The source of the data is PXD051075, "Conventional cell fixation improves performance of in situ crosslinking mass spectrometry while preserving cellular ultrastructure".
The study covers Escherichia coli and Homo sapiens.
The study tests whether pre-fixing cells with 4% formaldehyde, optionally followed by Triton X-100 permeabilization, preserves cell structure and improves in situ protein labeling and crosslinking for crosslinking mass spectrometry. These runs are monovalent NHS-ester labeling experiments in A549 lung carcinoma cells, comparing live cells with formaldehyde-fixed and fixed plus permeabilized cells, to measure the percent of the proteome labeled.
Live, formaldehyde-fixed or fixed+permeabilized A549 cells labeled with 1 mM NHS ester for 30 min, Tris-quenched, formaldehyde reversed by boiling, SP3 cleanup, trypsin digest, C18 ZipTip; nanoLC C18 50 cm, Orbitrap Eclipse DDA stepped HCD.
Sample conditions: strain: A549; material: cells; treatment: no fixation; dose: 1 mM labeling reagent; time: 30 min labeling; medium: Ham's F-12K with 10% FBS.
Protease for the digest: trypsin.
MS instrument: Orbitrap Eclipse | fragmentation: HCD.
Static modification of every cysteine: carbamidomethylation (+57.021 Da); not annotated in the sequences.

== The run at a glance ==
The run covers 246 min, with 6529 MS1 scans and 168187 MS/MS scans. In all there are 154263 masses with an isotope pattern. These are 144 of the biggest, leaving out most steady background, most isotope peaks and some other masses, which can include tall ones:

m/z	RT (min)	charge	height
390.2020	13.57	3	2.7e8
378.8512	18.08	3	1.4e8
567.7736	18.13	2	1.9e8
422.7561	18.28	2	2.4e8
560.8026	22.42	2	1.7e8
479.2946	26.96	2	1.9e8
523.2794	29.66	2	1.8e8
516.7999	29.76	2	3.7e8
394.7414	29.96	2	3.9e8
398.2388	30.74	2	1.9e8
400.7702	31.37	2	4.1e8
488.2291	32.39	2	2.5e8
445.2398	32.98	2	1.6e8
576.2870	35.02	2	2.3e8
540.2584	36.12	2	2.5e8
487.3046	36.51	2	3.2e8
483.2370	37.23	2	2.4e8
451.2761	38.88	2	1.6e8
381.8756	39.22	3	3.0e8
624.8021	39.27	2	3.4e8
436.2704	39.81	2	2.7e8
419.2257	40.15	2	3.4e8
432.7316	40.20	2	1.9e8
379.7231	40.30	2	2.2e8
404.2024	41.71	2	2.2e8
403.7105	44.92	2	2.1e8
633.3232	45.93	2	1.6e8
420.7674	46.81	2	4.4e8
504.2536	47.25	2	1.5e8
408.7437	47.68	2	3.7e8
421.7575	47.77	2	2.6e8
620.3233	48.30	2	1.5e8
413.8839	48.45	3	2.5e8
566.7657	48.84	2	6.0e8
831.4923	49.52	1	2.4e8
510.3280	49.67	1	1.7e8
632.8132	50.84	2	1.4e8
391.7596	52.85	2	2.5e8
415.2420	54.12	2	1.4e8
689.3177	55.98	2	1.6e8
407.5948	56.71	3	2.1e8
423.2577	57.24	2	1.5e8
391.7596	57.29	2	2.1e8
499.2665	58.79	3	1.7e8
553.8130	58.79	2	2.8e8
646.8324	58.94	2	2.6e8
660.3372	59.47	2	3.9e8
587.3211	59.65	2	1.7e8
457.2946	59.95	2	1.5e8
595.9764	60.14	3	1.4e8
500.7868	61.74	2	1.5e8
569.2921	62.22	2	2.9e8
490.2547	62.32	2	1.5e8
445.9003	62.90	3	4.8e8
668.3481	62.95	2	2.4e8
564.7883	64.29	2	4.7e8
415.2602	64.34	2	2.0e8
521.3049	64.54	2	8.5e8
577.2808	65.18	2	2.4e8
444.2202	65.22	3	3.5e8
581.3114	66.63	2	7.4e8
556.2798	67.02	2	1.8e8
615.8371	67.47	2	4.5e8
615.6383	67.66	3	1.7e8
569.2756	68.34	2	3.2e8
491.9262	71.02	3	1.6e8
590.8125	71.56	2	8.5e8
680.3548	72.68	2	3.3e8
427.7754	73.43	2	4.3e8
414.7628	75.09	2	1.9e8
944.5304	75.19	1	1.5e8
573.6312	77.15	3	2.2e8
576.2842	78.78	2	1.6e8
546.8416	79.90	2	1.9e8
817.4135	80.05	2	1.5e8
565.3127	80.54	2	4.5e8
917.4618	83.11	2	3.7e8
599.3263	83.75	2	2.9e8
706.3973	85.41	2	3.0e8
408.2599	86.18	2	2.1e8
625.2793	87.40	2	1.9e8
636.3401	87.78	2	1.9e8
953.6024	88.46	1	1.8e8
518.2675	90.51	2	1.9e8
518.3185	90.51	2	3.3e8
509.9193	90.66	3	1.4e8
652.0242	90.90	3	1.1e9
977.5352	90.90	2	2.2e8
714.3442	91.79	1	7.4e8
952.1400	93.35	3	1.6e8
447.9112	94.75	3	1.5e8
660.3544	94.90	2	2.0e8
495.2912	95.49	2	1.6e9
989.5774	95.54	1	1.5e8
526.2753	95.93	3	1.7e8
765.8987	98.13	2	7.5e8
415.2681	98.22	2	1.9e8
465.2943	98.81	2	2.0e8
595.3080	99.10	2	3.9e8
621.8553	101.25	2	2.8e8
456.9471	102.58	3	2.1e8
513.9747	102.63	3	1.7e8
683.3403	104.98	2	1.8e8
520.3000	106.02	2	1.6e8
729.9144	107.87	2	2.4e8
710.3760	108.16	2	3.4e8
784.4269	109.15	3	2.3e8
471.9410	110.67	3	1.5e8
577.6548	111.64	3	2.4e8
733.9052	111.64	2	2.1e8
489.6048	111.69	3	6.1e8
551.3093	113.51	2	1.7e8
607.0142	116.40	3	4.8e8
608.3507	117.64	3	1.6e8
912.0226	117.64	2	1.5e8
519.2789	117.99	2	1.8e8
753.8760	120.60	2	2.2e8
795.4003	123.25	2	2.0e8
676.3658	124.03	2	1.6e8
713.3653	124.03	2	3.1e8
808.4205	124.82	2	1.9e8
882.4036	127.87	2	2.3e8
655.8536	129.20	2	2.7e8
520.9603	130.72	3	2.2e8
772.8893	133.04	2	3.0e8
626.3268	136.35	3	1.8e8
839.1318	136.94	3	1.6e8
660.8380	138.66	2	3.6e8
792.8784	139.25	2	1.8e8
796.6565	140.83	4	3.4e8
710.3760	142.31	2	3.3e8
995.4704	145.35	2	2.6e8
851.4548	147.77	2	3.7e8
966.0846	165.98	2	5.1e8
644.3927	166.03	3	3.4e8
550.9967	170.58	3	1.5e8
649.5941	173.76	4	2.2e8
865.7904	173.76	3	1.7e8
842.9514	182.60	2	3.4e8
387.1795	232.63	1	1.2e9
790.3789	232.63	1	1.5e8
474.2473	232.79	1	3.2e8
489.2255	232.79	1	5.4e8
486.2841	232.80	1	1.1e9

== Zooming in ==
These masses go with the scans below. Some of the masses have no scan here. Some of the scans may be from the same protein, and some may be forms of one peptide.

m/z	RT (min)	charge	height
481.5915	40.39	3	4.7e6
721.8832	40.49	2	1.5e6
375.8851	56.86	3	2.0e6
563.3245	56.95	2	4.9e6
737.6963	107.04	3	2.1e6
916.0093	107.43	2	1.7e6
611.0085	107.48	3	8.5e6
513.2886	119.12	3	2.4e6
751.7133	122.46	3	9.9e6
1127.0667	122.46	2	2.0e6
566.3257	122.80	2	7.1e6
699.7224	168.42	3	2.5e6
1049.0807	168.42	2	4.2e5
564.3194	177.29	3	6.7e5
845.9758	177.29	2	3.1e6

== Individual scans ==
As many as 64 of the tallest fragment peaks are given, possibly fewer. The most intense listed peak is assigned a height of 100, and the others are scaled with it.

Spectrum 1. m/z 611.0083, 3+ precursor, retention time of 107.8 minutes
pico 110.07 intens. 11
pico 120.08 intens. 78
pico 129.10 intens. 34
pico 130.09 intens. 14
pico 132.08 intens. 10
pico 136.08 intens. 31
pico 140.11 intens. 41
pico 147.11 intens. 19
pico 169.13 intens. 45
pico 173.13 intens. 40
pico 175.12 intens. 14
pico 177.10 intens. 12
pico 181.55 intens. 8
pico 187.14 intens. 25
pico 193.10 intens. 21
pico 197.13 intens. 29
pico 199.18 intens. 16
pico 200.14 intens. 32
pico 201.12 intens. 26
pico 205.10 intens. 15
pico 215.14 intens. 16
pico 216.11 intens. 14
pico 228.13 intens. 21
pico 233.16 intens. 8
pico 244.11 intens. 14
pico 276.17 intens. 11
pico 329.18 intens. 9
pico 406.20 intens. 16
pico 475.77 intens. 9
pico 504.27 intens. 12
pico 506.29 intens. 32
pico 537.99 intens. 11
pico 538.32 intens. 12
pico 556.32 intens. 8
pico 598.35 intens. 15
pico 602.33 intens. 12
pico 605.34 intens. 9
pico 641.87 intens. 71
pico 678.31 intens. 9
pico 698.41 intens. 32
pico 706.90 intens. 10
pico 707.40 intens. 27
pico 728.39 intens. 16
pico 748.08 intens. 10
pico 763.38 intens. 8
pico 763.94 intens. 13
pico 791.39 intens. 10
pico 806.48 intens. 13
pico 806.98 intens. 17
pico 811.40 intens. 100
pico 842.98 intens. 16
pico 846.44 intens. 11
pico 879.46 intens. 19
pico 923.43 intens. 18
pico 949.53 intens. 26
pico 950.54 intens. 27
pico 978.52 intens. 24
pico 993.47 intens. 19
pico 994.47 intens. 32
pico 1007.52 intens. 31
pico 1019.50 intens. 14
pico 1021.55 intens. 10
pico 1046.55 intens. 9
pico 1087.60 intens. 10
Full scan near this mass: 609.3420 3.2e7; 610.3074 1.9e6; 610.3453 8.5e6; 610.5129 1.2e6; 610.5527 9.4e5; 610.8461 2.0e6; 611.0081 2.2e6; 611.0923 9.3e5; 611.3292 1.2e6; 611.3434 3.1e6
Identified fragments: 147.11 (y1+) | 949.53 (y8+) | 706.90 (y12++) | 205.10 (b2+) | 129.10 (y1-H2O+) | 130.09 (y1-NH3+) | 728.39 (b7-NH3+) | 177.10 (a2+) | 605.34 (prec-NH3+++) | 110.07 (imm(H)) | 120.08 (imm(F)) | 136.08 (imm(Y)) | 950.54 (y8+ isotope)
Best match: FGTINIVHPK[Propionyl]LGSYTK
Est. probability: 35%

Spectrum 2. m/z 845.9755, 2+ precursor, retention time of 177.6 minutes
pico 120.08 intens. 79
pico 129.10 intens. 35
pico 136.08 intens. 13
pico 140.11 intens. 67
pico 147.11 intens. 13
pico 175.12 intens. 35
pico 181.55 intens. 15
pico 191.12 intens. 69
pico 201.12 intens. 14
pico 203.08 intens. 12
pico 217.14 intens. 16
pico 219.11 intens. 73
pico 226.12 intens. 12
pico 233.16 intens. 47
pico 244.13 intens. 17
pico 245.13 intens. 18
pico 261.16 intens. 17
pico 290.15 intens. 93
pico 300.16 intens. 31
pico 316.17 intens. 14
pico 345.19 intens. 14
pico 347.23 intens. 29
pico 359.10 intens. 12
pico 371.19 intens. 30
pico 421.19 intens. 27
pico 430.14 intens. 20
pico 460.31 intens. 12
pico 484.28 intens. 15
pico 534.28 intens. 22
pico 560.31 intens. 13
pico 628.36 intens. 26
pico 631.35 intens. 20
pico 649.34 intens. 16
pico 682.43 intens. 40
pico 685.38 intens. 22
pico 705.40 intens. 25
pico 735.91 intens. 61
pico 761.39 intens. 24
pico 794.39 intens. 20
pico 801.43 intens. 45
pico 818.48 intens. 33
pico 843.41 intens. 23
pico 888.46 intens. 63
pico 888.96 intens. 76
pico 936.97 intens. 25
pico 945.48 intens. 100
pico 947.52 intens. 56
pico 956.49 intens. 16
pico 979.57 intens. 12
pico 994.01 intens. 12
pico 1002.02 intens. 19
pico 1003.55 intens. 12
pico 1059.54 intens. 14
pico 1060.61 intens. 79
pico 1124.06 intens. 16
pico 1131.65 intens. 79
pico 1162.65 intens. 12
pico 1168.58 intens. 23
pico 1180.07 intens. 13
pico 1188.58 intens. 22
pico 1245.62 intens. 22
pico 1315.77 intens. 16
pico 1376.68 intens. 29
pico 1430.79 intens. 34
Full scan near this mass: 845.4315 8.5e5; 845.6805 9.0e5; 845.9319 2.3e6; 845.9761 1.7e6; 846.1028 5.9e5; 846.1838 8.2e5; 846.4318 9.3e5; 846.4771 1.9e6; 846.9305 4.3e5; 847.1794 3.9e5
Identified fragments: 147.11 (y1+) | 347.23 (y3+) | 460.31 (y4+) | 705.40 (y6+) | 818.48 (y7+) | 947.52 (y8+) | 1060.61 (y9+) | 1131.65 (y10+) | 1315.77 (y11+) | 1430.79 (y12+) | 261.16 (b2+) | 560.31 (b4+) | 631.35 (b5+) | 129.10 (y1-H2O+) | 233.16 (a2+) | 371.19 (int DK[Propionyl]A) | 484.28 (int LDK[Propionyl]A) | 120.08 (imm(F))
Best match: FLDK[Propionyl]ALELNMLSLK
Est. probability: 90%

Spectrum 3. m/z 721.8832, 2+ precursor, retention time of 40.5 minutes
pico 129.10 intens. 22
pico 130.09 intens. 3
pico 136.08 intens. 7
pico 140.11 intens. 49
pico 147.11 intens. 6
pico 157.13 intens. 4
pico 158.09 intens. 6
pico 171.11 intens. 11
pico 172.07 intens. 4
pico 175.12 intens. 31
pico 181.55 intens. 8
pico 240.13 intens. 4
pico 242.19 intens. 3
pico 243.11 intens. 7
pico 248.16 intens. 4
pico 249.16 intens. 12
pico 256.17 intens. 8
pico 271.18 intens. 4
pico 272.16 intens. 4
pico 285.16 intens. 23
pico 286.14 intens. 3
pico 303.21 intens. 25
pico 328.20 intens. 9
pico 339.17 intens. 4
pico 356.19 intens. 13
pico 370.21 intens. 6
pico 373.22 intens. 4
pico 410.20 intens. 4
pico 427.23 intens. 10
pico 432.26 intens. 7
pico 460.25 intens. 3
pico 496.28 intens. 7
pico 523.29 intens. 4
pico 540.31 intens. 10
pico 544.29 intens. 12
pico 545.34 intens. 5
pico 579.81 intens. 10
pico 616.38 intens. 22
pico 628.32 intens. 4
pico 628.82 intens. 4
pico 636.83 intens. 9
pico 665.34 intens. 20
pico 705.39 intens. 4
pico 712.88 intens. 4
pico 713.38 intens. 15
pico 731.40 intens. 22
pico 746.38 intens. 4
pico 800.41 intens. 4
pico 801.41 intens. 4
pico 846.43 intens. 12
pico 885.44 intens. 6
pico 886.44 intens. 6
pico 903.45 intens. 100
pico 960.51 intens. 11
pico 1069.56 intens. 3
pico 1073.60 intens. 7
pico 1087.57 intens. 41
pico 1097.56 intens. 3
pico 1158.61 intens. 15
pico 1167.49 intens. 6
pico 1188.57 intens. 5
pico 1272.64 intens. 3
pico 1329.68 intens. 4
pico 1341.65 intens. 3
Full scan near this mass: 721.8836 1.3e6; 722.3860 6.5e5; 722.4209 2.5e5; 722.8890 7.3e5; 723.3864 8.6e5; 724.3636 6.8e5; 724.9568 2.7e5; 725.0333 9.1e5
Identified fragments: 175.12 (y1+) | 303.21 (y2+) | 432.26 (y3+) | 545.34 (y4+) | 616.38 (y5+) | 731.40 (y6+) | 846.43 (y7+) | 903.45 (y8+) | 1087.57 (y9+) | 544.29 (y9++) | 1158.61 (y10+) | 579.81 (y10++) | 1272.64 (y11+) | 636.83 (y11++) | 1329.68 (y12+) | 665.34 (y12++) | 171.11 (b2+) | 285.16 (b3+) | 356.19 (b4+) | 540.31 (b5+) | 158.09 (y1-NH3+) | 885.44 (y8-H2O+) | 1069.56 (y9-H2O+) | 628.32 (y11-NH3++) | 339.17 (b4-NH3+) | 523.29 (b5-NH3+) | 328.20 (a4+) | 712.88 (prec-H2O++) | 713.38 (prec-NH3++) | 172.07 (int GN) | 243.11 (int GNA) | 256.17 (int AK[Propionyl]) | 370.21 (int NAK[Propionyl]) | 427.23 (int GNAK[Propionyl]) | 628.82 (y11-NH3++ isotope) | 886.44 (y8-H2O+ isotope)
Best match: IGNAK[Propionyl]GDDALEKR
Est. probability: 90%

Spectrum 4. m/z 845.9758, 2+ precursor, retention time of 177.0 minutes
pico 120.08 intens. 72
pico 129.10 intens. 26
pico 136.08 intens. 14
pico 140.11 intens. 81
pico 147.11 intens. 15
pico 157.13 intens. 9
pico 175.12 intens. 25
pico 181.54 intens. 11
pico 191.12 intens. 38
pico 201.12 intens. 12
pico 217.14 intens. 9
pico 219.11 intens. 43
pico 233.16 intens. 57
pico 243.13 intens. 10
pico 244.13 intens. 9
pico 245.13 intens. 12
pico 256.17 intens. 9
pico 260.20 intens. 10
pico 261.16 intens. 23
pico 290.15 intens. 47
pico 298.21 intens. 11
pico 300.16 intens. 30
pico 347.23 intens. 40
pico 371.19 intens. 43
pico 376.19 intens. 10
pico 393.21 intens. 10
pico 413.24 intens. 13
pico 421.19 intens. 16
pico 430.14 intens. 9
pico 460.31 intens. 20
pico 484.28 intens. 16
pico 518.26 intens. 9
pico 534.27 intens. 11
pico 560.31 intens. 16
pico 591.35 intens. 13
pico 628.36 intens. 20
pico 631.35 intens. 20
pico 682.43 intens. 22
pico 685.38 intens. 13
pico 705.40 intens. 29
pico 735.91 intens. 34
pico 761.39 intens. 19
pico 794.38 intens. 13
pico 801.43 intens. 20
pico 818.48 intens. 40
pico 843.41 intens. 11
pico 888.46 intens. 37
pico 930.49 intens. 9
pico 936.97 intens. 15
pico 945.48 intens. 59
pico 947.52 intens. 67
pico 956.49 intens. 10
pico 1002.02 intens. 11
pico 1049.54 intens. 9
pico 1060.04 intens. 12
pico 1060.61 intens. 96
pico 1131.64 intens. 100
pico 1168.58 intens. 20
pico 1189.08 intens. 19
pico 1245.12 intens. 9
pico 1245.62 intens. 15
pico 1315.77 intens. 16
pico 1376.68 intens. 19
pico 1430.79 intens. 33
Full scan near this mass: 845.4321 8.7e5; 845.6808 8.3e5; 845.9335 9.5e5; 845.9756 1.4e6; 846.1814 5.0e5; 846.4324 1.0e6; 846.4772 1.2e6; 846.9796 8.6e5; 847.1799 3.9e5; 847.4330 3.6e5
Same precursor as scan 2. The peaks in common include scan 2's y4+, y6+, y7+, y8+, y9+, y10+, y11+ and y12+.
Identified fragments: 147.11 (y1+) | 260.20 (y2+) | 347.23 (y3+) | 460.31 (y4+) | 591.35 (y5+) | 705.40 (y6+) | 818.48 (y7+) | 947.52 (y8+) | 1060.61 (y9+) | 1131.64 (y10+) | 1315.77 (y11+) | 1430.79 (y12+) | 261.16 (b2+) | 376.19 (b3+) | 560.31 (b4+) | 631.35 (b5+) | 129.10 (y1-H2O+) | 930.49 (y8-NH3+) | 233.16 (a2+) | 201.12 (int LS) | 217.14 (int ML-CO) | 243.13 (int LE) | 245.13 (int ML) | 256.17 (int K[Propionyl]A) | 300.16 (int DK[Propionyl]) | 371.19 (int DK[Propionyl]A) | 413.24 (int LDK[Propionyl]) | 484.28 (int LDK[Propionyl]A) | 120.08 (imm(F))
Best match: FLDK[Propionyl]ALELNMLSLK
Est. probability: 90%

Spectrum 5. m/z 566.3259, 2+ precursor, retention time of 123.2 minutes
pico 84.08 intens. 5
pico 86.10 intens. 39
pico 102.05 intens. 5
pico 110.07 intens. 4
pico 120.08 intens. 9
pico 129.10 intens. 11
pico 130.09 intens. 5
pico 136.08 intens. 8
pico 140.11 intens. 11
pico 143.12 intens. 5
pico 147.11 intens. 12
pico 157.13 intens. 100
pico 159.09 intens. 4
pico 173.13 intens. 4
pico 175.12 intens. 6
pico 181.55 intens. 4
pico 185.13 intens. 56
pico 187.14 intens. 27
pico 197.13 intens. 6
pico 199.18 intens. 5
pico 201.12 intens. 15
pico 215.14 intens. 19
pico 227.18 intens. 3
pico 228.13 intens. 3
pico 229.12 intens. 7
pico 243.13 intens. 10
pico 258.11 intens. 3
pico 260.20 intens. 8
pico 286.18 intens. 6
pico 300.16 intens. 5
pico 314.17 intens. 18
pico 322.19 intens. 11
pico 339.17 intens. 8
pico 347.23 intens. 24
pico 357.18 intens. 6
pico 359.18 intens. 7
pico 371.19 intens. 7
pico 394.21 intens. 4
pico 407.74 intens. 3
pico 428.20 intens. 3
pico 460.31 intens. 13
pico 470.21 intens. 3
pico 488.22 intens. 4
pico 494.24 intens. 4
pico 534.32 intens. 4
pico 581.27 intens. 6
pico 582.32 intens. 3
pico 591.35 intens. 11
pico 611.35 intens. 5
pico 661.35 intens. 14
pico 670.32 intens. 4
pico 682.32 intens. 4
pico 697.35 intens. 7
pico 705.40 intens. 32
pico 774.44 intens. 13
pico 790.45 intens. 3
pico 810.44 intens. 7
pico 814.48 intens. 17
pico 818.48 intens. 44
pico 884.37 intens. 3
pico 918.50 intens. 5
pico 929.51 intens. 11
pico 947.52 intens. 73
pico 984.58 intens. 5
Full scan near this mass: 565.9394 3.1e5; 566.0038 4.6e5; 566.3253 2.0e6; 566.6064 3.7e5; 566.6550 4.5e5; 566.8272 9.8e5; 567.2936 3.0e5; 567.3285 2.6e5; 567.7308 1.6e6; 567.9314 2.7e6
Compared with scan 2, the neutral mass is about 559.30 Da lighter. Recurring here: scan 2's y1+, y3+, y4+, y6+, y7+ and y8+.
Identified fragments: 147.11 (y1+) | 260.20 (y2+) | 347.23 (y3+) | 460.31 (y4+) | 591.35 (y5+) | 705.40 (y6+) | 818.48 (y7+) | 947.52 (y8+) | 185.13 (b2+) | 314.17 (b3+) | 129.10 (y1-H2O+) | 130.09 (y1-NH3+) | 929.51 (y8-H2O+) | 157.13 (a2+) | 286.18 (a3+) | 173.13 (int LS-CO) | 201.12 (int LS) | 215.14 (int LE-CO) | 228.13 (int LN) | 243.13 (int LE) | 339.17 (int ELN-H2O) | 357.18 (int ELN) | 359.18 (int LNM) | 488.22 (int ELNM) | 84.08 (imm(K-NH3)) | 86.10 (imm(L/I)) | 102.05 (imm(E))
Best match: ALELNMLSLK
Est. probability: 99%

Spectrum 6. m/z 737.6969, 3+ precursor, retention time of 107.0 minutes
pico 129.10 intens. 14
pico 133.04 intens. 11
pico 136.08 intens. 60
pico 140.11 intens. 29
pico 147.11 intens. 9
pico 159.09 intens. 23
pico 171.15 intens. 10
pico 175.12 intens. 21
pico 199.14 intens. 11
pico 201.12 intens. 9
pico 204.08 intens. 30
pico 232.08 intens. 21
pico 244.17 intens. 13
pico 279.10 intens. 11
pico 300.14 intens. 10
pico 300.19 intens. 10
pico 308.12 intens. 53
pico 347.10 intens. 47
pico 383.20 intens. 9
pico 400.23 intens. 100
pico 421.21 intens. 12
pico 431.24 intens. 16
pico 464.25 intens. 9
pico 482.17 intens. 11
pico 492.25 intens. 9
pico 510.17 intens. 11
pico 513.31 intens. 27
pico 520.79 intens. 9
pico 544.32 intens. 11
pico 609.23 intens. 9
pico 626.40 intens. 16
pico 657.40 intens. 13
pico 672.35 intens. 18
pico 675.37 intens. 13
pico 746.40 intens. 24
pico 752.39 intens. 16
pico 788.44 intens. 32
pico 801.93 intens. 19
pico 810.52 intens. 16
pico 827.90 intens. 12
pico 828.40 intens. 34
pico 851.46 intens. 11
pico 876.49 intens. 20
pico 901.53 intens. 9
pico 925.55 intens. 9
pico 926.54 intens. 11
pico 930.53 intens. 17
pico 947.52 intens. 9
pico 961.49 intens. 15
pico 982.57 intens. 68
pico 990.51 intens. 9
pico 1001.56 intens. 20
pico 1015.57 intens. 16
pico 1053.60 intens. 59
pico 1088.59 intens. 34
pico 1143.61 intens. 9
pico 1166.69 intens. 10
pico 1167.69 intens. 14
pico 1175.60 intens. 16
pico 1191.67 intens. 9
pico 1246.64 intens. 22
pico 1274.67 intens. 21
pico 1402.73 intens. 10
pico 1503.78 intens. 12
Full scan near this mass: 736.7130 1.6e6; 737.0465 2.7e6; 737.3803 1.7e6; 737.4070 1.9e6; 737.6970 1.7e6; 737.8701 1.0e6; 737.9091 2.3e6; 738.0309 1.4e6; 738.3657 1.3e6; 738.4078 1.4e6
Identified fragments: 147.11 (y1+) | 675.37 (y6+) | 746.40 (y7+) | 930.53 (y8+) | 1001.56 (y9+) | 1088.59 (y10+) | 1274.67 (y11+) | 1402.73 (y13+) | 1503.78 (y14+) | 752.39 (y14++) | 801.93 (y15++) | 851.46 (y16++) | 990.51 (y18++) | 232.08 (b2+) | 347.10 (b3+) | 510.17 (b4+) | 609.23 (b5+) | 129.10 (y1-H2O+) | 133.04 (a1+) | 204.08 (a2+) | 482.17 (a4+) | 300.19 (int VVT) | 136.08 (imm(Y)) | 159.09 (imm(W))
Best match: CADYVVTGAWSAK[Propionyl]AAEEAKK
Est. probability: 90%

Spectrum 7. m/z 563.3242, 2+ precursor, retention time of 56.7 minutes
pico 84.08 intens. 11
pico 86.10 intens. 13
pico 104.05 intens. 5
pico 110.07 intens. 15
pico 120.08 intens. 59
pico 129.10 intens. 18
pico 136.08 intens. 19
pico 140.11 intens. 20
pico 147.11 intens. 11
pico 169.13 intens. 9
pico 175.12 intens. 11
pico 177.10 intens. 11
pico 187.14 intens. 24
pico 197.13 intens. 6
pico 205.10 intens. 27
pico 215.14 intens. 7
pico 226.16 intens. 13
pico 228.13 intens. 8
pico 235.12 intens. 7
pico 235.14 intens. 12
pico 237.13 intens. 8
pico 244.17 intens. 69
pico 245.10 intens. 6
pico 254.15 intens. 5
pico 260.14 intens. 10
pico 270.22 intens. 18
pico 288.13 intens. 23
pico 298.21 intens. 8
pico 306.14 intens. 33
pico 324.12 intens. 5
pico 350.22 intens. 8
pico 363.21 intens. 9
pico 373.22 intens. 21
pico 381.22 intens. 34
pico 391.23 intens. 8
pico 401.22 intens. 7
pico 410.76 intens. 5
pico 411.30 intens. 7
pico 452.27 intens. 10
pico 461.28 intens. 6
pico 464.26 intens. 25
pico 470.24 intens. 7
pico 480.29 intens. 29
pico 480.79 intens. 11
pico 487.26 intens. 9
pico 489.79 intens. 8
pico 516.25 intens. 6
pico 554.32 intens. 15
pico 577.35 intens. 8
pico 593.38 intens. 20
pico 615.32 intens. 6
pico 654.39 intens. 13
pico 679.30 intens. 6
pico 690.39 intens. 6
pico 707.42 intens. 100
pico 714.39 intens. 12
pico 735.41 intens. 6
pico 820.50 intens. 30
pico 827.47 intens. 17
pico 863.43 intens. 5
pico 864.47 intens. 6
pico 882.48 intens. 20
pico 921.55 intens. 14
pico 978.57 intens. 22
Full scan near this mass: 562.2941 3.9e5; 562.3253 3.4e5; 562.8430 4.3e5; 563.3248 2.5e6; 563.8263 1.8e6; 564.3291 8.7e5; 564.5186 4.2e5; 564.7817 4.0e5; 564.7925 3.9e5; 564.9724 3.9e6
Identified fragments: 147.11 (y1+) | 244.17 (y2+) | 381.22 (y3+) | 480.29 (y4+) | 593.38 (y5+) | 707.42 (y6+) | 820.50 (y7+) | 410.76 (y7++) | 921.55 (y8+) | 461.28 (y8++) | 978.57 (y9+) | 489.79 (y9++) | 205.10 (b2+) | 306.14 (b3+) | 882.48 (b8+) | 129.10 (y1-H2O+) | 226.16 (y2-H2O+) | 363.21 (y3-H2O+) | 690.39 (y6-NH3+) | 452.27 (y8-H2O++) | 480.79 (y9-H2O++) | 288.13 (b3-H2O+) | 401.22 (b4-H2O+) | 516.25 (b5-NH3+) | 864.47 (b8-H2O+) | 177.10 (a2+) | 554.32 (prec-H2O++) | 187.14 (int TI-CO) | 197.13 (int TI-H2O) | 215.14 (int TI) | 228.13 (int IN) | 235.12 (int HP) | 237.13 (int VH) | 350.22 (int IVH) | 464.26 (int NIVH) | 84.08 (imm(K-NH3)) | 86.10 (imm(L/I)) | 110.07 (imm(H)) | 120.08 (imm(F))
Best match: FGTINIVHPK
Est. probability: 99%

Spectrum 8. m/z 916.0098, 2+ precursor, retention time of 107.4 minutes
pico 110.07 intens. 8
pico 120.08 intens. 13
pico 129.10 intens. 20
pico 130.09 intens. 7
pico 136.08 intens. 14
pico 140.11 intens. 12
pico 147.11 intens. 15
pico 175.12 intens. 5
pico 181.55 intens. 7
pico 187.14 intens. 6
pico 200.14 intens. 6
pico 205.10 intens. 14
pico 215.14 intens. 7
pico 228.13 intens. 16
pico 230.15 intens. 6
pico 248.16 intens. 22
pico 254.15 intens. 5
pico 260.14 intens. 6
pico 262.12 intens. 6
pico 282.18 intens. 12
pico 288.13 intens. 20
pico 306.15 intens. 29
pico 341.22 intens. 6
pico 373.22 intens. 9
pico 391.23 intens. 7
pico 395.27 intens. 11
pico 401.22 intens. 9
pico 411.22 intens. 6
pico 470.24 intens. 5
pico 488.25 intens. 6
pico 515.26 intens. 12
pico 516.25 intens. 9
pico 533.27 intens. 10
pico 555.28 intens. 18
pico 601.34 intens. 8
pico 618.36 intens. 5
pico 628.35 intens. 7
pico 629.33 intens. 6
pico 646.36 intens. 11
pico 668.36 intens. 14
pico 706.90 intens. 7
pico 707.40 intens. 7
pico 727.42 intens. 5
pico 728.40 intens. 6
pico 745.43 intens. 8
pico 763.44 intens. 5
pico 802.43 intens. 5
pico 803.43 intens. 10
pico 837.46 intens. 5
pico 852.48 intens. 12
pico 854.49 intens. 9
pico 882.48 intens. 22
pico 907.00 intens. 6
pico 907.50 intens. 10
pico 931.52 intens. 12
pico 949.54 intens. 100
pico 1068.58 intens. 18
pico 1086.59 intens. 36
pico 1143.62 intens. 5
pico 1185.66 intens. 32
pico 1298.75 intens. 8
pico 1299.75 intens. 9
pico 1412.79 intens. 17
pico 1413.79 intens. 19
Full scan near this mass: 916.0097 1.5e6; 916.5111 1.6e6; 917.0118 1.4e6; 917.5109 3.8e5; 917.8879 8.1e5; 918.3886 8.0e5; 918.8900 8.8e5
Compared with scan 7, this peptide measures about 705.37 Da heavier. The peaks in common include that scan's b2+, b3+, b8+ and y1+. Shifted by that mass: that scan's y2+ to 949.54 (y8+ here), y3+ to 1086.59 (y9+ here), y4+ to 1185.66 (y10+ here), y5+ to 1298.75 (y11+ here), y6+ to 1412.79 (y12+ here).
Identified fragments: 147.11 (y1+) | 248.16 (y2+) | 411.22 (y3+) | 555.28 (y5+) | 668.36 (y6+) | 852.48 (y7+) | 949.54 (y8+) | 1086.59 (y9+) | 1185.66 (y10+) | 1298.75 (y11+) | 1412.79 (y12+) | 706.90 (y12++) | 763.44 (y13++) | 205.10 (b2+) | 306.15 (b3+) | 533.27 (b5+) | 646.36 (b6+) | 745.43 (b7+) | 882.48 (b8+) | 129.10 (y1-H2O+) | 130.09 (y1-NH3+) | 230.15 (y2-H2O+) | 931.52 (y8-H2O+) | 1068.58 (y9-H2O+) | 288.13 (b3-H2O+) | 515.26 (b5-H2O+) | 516.25 (b5-NH3+) | 628.35 (b6-H2O+) | 629.33 (b6-NH3+) | 727.42 (b7-H2O+) | 728.40 (b7-NH3+) | 618.36 (a6+) | 854.49 (a8+) | 907.00 (prec-H2O++) | 907.50 (prec-NH3++) | 187.14 (int TI-CO) | 200.14 (int IN-CO) | 215.14 (int TI) | 228.13 (int IN) | 282.18 (int PK[Propionyl]) | 341.22 (int INI) | 395.27 (int PK[Propionyl]L) | 110.07 (imm(H)) | 120.08 (imm(F)) | 136.08 (imm(Y)) | 707.40 (y12++ isotope) | 1299.75 (y11+ isotope) | 1413.79 (y12+ isotope)
Best match: FGTINIVHPK[Propionyl]LGSYTK
Est. probability: 90%

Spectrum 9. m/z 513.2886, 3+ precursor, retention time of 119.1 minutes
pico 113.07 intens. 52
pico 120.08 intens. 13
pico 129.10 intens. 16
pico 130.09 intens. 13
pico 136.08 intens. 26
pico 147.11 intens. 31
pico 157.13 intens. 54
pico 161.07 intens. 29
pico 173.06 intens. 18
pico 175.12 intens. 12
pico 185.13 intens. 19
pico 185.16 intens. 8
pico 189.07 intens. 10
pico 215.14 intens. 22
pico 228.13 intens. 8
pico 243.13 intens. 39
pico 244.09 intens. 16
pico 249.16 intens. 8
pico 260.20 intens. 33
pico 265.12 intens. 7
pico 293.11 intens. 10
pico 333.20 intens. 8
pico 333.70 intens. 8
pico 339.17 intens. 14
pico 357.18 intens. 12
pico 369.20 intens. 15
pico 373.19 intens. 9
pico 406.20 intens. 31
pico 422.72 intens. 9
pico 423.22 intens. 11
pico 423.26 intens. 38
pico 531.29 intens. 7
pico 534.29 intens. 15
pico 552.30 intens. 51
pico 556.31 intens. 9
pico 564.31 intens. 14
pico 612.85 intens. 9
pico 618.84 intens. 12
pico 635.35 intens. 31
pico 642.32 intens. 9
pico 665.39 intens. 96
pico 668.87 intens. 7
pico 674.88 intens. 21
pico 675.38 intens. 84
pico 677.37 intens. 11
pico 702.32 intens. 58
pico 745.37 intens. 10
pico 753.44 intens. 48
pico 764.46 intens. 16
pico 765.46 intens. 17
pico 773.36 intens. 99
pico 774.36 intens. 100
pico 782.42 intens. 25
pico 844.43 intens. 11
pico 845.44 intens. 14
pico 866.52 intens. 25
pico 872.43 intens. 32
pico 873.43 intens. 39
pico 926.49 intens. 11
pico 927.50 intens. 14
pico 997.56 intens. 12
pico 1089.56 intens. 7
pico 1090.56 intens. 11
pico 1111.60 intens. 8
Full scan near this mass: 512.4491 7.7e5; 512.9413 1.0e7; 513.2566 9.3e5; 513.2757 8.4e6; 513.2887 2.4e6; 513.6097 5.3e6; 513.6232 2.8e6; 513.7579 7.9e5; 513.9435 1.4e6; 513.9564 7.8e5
Against scan 5, this peptide measures about 406.21 Da heavier. Recurring here: scan 5's b2+. Moved by the same mass: scan 5's y3+ to 753.44 (y6+ here), y4+ to 866.52 (y7+ here), y5+ to 997.56 (y8+ here), y6+ to 1111.60 (y9+ here).
Identified fragments: 175.12 (y1+) | 369.20 (y3+) | 753.44 (y6+) | 866.52 (y7+) | 997.56 (y8+) | 1111.60 (y9+) | 556.31 (y9++) | 612.85 (y10++) | 677.37 (y11++) | 185.13 (b2+) | 157.13 (a2+)
Best match: ALELNMLSLK[Propionyl]GHR
Est. probability: 75%

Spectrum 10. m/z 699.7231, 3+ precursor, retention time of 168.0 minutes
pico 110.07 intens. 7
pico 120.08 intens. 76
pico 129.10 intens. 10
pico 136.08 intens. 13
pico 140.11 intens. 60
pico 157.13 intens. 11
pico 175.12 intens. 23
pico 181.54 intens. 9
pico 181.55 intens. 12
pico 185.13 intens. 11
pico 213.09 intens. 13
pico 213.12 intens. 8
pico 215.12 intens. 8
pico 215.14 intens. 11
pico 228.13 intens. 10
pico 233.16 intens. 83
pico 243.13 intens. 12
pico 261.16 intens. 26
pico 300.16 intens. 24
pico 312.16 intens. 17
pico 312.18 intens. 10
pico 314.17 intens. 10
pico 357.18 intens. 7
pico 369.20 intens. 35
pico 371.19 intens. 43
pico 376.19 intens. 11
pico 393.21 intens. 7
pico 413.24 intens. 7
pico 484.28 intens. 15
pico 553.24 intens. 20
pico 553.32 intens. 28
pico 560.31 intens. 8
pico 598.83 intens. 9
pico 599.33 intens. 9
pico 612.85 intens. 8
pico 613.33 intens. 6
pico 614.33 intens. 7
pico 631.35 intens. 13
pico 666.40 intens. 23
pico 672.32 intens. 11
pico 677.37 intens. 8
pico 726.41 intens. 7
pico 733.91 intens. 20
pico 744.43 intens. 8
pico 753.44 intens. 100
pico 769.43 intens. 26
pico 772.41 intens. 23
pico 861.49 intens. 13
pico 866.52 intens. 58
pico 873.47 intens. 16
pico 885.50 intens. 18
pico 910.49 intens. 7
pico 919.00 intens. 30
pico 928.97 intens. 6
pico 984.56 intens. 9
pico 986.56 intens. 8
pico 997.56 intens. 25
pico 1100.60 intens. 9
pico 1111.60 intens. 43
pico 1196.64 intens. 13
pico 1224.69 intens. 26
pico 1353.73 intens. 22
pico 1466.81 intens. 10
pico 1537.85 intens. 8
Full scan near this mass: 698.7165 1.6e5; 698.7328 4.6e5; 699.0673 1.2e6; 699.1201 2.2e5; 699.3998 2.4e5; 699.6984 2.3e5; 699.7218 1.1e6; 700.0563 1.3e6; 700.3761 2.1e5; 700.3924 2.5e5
Compared with scan 4, the neutral mass is about 406.21 Da heavier. The peaks in common include that scan's b2+, b3+, b4+ and b5+. Moved by the same mass: that scan's y1+ to 553.32 (y4+ here), y2+ to 666.40 (y5+ here), y3+ to 753.44 (y6+ here), y4+ to 866.52 (y7+ here), y5+ to 997.56 (y8+ here).
Identified fragments: 175.12 (y1+) | 312.18 (y2+) | 369.20 (y3+) | 553.32 (y4+) | 666.40 (y5+) | 753.44 (y6+) | 866.52 (y7+) | 997.56 (y8+) | 1111.60 (y9+) | 1224.69 (y10+) | 612.85 (y10++) | 1353.73 (y11+) | 677.37 (y11++) | 1466.81 (y12+) | 733.91 (y12++) | 1537.85 (y13+) | 769.43 (y13++) | 861.49 (y14++) | 919.00 (y15++) | 261.16 (b2+) | 376.19 (b3+) | 560.31 (b4+) | 631.35 (b5+) | 744.43 (b6+) | 873.47 (b7+) | 986.56 (b8+) | 1100.60 (b9+) | 910.49 (y15-NH3++) | 613.33 (b5-H2O+) | 233.16 (a2+) | 157.13 (int AL-CO) | 185.13 (int AL) | 215.14 (int LE-CO) | 228.13 (int LN) | 243.13 (int LE) | 300.16 (int DK[Propionyl]) | 314.17 (int ALE) | 357.18 (int ELN) | 371.19 (int DK[Propionyl]A) | 413.24 (int LDK[Propionyl]) | 484.28 (int LDK[Propionyl]A) | 110.07 (imm(H)) | 120.08 (imm(F))
Best match: FLDK[Propionyl]ALELNMLSLK[Propionyl]GHR
Est. probability: 90%

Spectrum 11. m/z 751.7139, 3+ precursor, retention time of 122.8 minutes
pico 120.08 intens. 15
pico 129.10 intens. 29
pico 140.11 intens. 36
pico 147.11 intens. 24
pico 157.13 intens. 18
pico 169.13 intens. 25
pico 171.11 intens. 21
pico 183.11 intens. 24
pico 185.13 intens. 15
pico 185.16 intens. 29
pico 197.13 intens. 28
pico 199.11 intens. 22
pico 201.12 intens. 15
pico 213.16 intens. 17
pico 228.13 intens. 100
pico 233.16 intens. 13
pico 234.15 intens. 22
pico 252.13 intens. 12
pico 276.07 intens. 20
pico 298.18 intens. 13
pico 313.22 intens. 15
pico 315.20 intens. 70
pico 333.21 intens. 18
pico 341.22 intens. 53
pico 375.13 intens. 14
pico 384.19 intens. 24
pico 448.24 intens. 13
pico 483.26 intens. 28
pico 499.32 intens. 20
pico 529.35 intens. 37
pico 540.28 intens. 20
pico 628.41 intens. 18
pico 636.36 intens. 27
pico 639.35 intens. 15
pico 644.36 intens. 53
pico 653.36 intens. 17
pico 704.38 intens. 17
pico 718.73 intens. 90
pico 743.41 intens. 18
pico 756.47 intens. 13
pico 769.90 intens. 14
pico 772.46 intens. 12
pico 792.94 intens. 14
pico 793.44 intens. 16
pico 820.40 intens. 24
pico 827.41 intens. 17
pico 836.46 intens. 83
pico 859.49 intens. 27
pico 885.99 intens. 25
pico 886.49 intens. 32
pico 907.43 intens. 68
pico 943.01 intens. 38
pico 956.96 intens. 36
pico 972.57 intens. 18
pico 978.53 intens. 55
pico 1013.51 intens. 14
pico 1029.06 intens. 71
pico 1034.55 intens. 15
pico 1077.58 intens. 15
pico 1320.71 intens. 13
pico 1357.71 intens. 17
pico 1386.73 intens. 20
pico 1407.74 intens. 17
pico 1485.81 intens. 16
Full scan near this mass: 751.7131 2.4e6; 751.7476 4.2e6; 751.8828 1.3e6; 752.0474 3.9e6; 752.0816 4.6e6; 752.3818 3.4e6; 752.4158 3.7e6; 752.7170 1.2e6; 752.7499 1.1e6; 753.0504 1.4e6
Identified fragments: 147.11 (y1+) | 234.15 (y2+) | 333.21 (y3+) | 448.24 (y4+) | 644.36 (y6+) | 772.46 (y7+) | 859.49 (y8+) | 972.57 (y9+) | 1320.71 (y12+) | 704.38 (y13++) | 769.90 (y14++) | 827.41 (y15++) | 907.43 (y16++) | 956.96 (y17++) | 1013.51 (y18++) | 228.13 (b3+) | 341.22 (b4+) | 129.10 (y1-H2O+) | 315.20 (y3-H2O+) | 313.22 (a4+) | 375.13 (int VCD) | 120.08 (imm(F))
Best match: GAVLVCDMSSNFLSKPVDVSK
Est. probability: 99%

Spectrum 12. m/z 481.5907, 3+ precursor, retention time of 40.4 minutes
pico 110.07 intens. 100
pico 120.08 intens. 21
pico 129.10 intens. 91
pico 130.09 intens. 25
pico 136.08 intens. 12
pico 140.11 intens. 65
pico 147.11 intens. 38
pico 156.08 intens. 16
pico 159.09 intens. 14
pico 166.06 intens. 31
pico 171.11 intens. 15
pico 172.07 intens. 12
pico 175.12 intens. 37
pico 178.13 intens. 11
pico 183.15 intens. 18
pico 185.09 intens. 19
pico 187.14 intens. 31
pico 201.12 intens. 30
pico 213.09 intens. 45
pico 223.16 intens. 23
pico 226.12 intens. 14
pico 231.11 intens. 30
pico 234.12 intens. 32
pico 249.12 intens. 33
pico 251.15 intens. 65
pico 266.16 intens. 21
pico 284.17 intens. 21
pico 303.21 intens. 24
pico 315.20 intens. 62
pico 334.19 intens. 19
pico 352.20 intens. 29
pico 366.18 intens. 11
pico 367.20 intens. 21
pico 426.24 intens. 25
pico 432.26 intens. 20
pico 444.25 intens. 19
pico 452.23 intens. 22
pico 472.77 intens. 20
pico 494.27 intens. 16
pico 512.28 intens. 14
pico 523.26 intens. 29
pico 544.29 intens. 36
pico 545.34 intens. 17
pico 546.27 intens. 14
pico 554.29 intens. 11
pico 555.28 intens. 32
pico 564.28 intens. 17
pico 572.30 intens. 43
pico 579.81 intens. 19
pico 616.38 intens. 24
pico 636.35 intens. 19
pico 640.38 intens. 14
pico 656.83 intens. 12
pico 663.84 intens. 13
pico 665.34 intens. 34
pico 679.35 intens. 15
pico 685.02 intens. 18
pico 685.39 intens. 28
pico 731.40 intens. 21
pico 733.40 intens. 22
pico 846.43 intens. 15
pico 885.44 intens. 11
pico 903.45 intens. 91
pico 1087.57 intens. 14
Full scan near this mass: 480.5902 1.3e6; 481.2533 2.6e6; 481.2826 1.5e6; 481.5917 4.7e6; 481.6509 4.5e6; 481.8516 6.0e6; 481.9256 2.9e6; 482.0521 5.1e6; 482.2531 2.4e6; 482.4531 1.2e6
The same neutral mass as scan 3, at another charge and at about the same time. Recurring here: that scan's y5+, y6+, y7+, y8+, y9+, y9++, y10++ and y12++.
Identified fragments: 175.12 (y1+) | 303.21 (y2+) | 432.26 (y3+) | 545.34 (y4+) | 616.38 (y5+) | 731.40 (y6+) | 846.43 (y7+) | 903.45 (y8+) | 452.23 (y8++) | 1087.57 (y9+) | 544.29 (y9++) | 579.81 (y10++) | 665.34 (y12++) | 171.11 (b2+) | 885.44 (y8-H2O+) | 656.83 (y12-NH3++)
Best match: IGNAK[Propionyl]GDDALEKR
Est. probability: 90%

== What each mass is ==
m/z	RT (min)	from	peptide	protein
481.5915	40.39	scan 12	IGNAK[Propionyl]GDDALEKR	PSAT1
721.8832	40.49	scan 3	IGNAK[Propionyl]GDDALEKR	PSAT1
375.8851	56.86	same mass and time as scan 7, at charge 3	FGTINIVHPK	PSAT1
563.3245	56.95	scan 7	FGTINIVHPK	PSAT1
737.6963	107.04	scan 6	CADYVVTGAWSAK[Propionyl]AAEEAKK	PSAT1
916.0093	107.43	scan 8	FGTINIVHPK[Propionyl]LGSYTK	PSAT1
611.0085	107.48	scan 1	FGTINIVHPK[Propionyl]LGSYTK (only a guess)	PSAT1, if the peptide is right
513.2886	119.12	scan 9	ALELNMLSLK[Propionyl]GHR (uncertain)	PSAT1, if the peptide is right
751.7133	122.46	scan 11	GAVLVCDMSSNFLSKPVDVSK	PSAT1
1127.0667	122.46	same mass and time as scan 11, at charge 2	GAVLVCDMSSNFLSKPVDVSK	PSAT1
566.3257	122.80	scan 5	ALELNMLSLK	PSAT1
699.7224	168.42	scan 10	FLDK[Propionyl]ALELNMLSLK[Propionyl]GHR	PSAT1
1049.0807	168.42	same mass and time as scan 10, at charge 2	FLDK[Propionyl]ALELNMLSLK[Propionyl]GHR	PSAT1
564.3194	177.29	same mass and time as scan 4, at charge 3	FLDK[Propionyl]ALELNMLSLK	PSAT1
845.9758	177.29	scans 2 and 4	FLDK[Propionyl]ALELNMLSLK	PSAT1

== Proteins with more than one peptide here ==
- Scans 2, 3, 4, 5, 6, 7, 8, 10, 11 and 12: 8 peptides of Phosphoserine aminotransferase (PSAT1, Q9Y617). These scans cover residues 98-133, 170-190 and 307-336 of its 370 residues. Scans 1 and 9 may belong here too.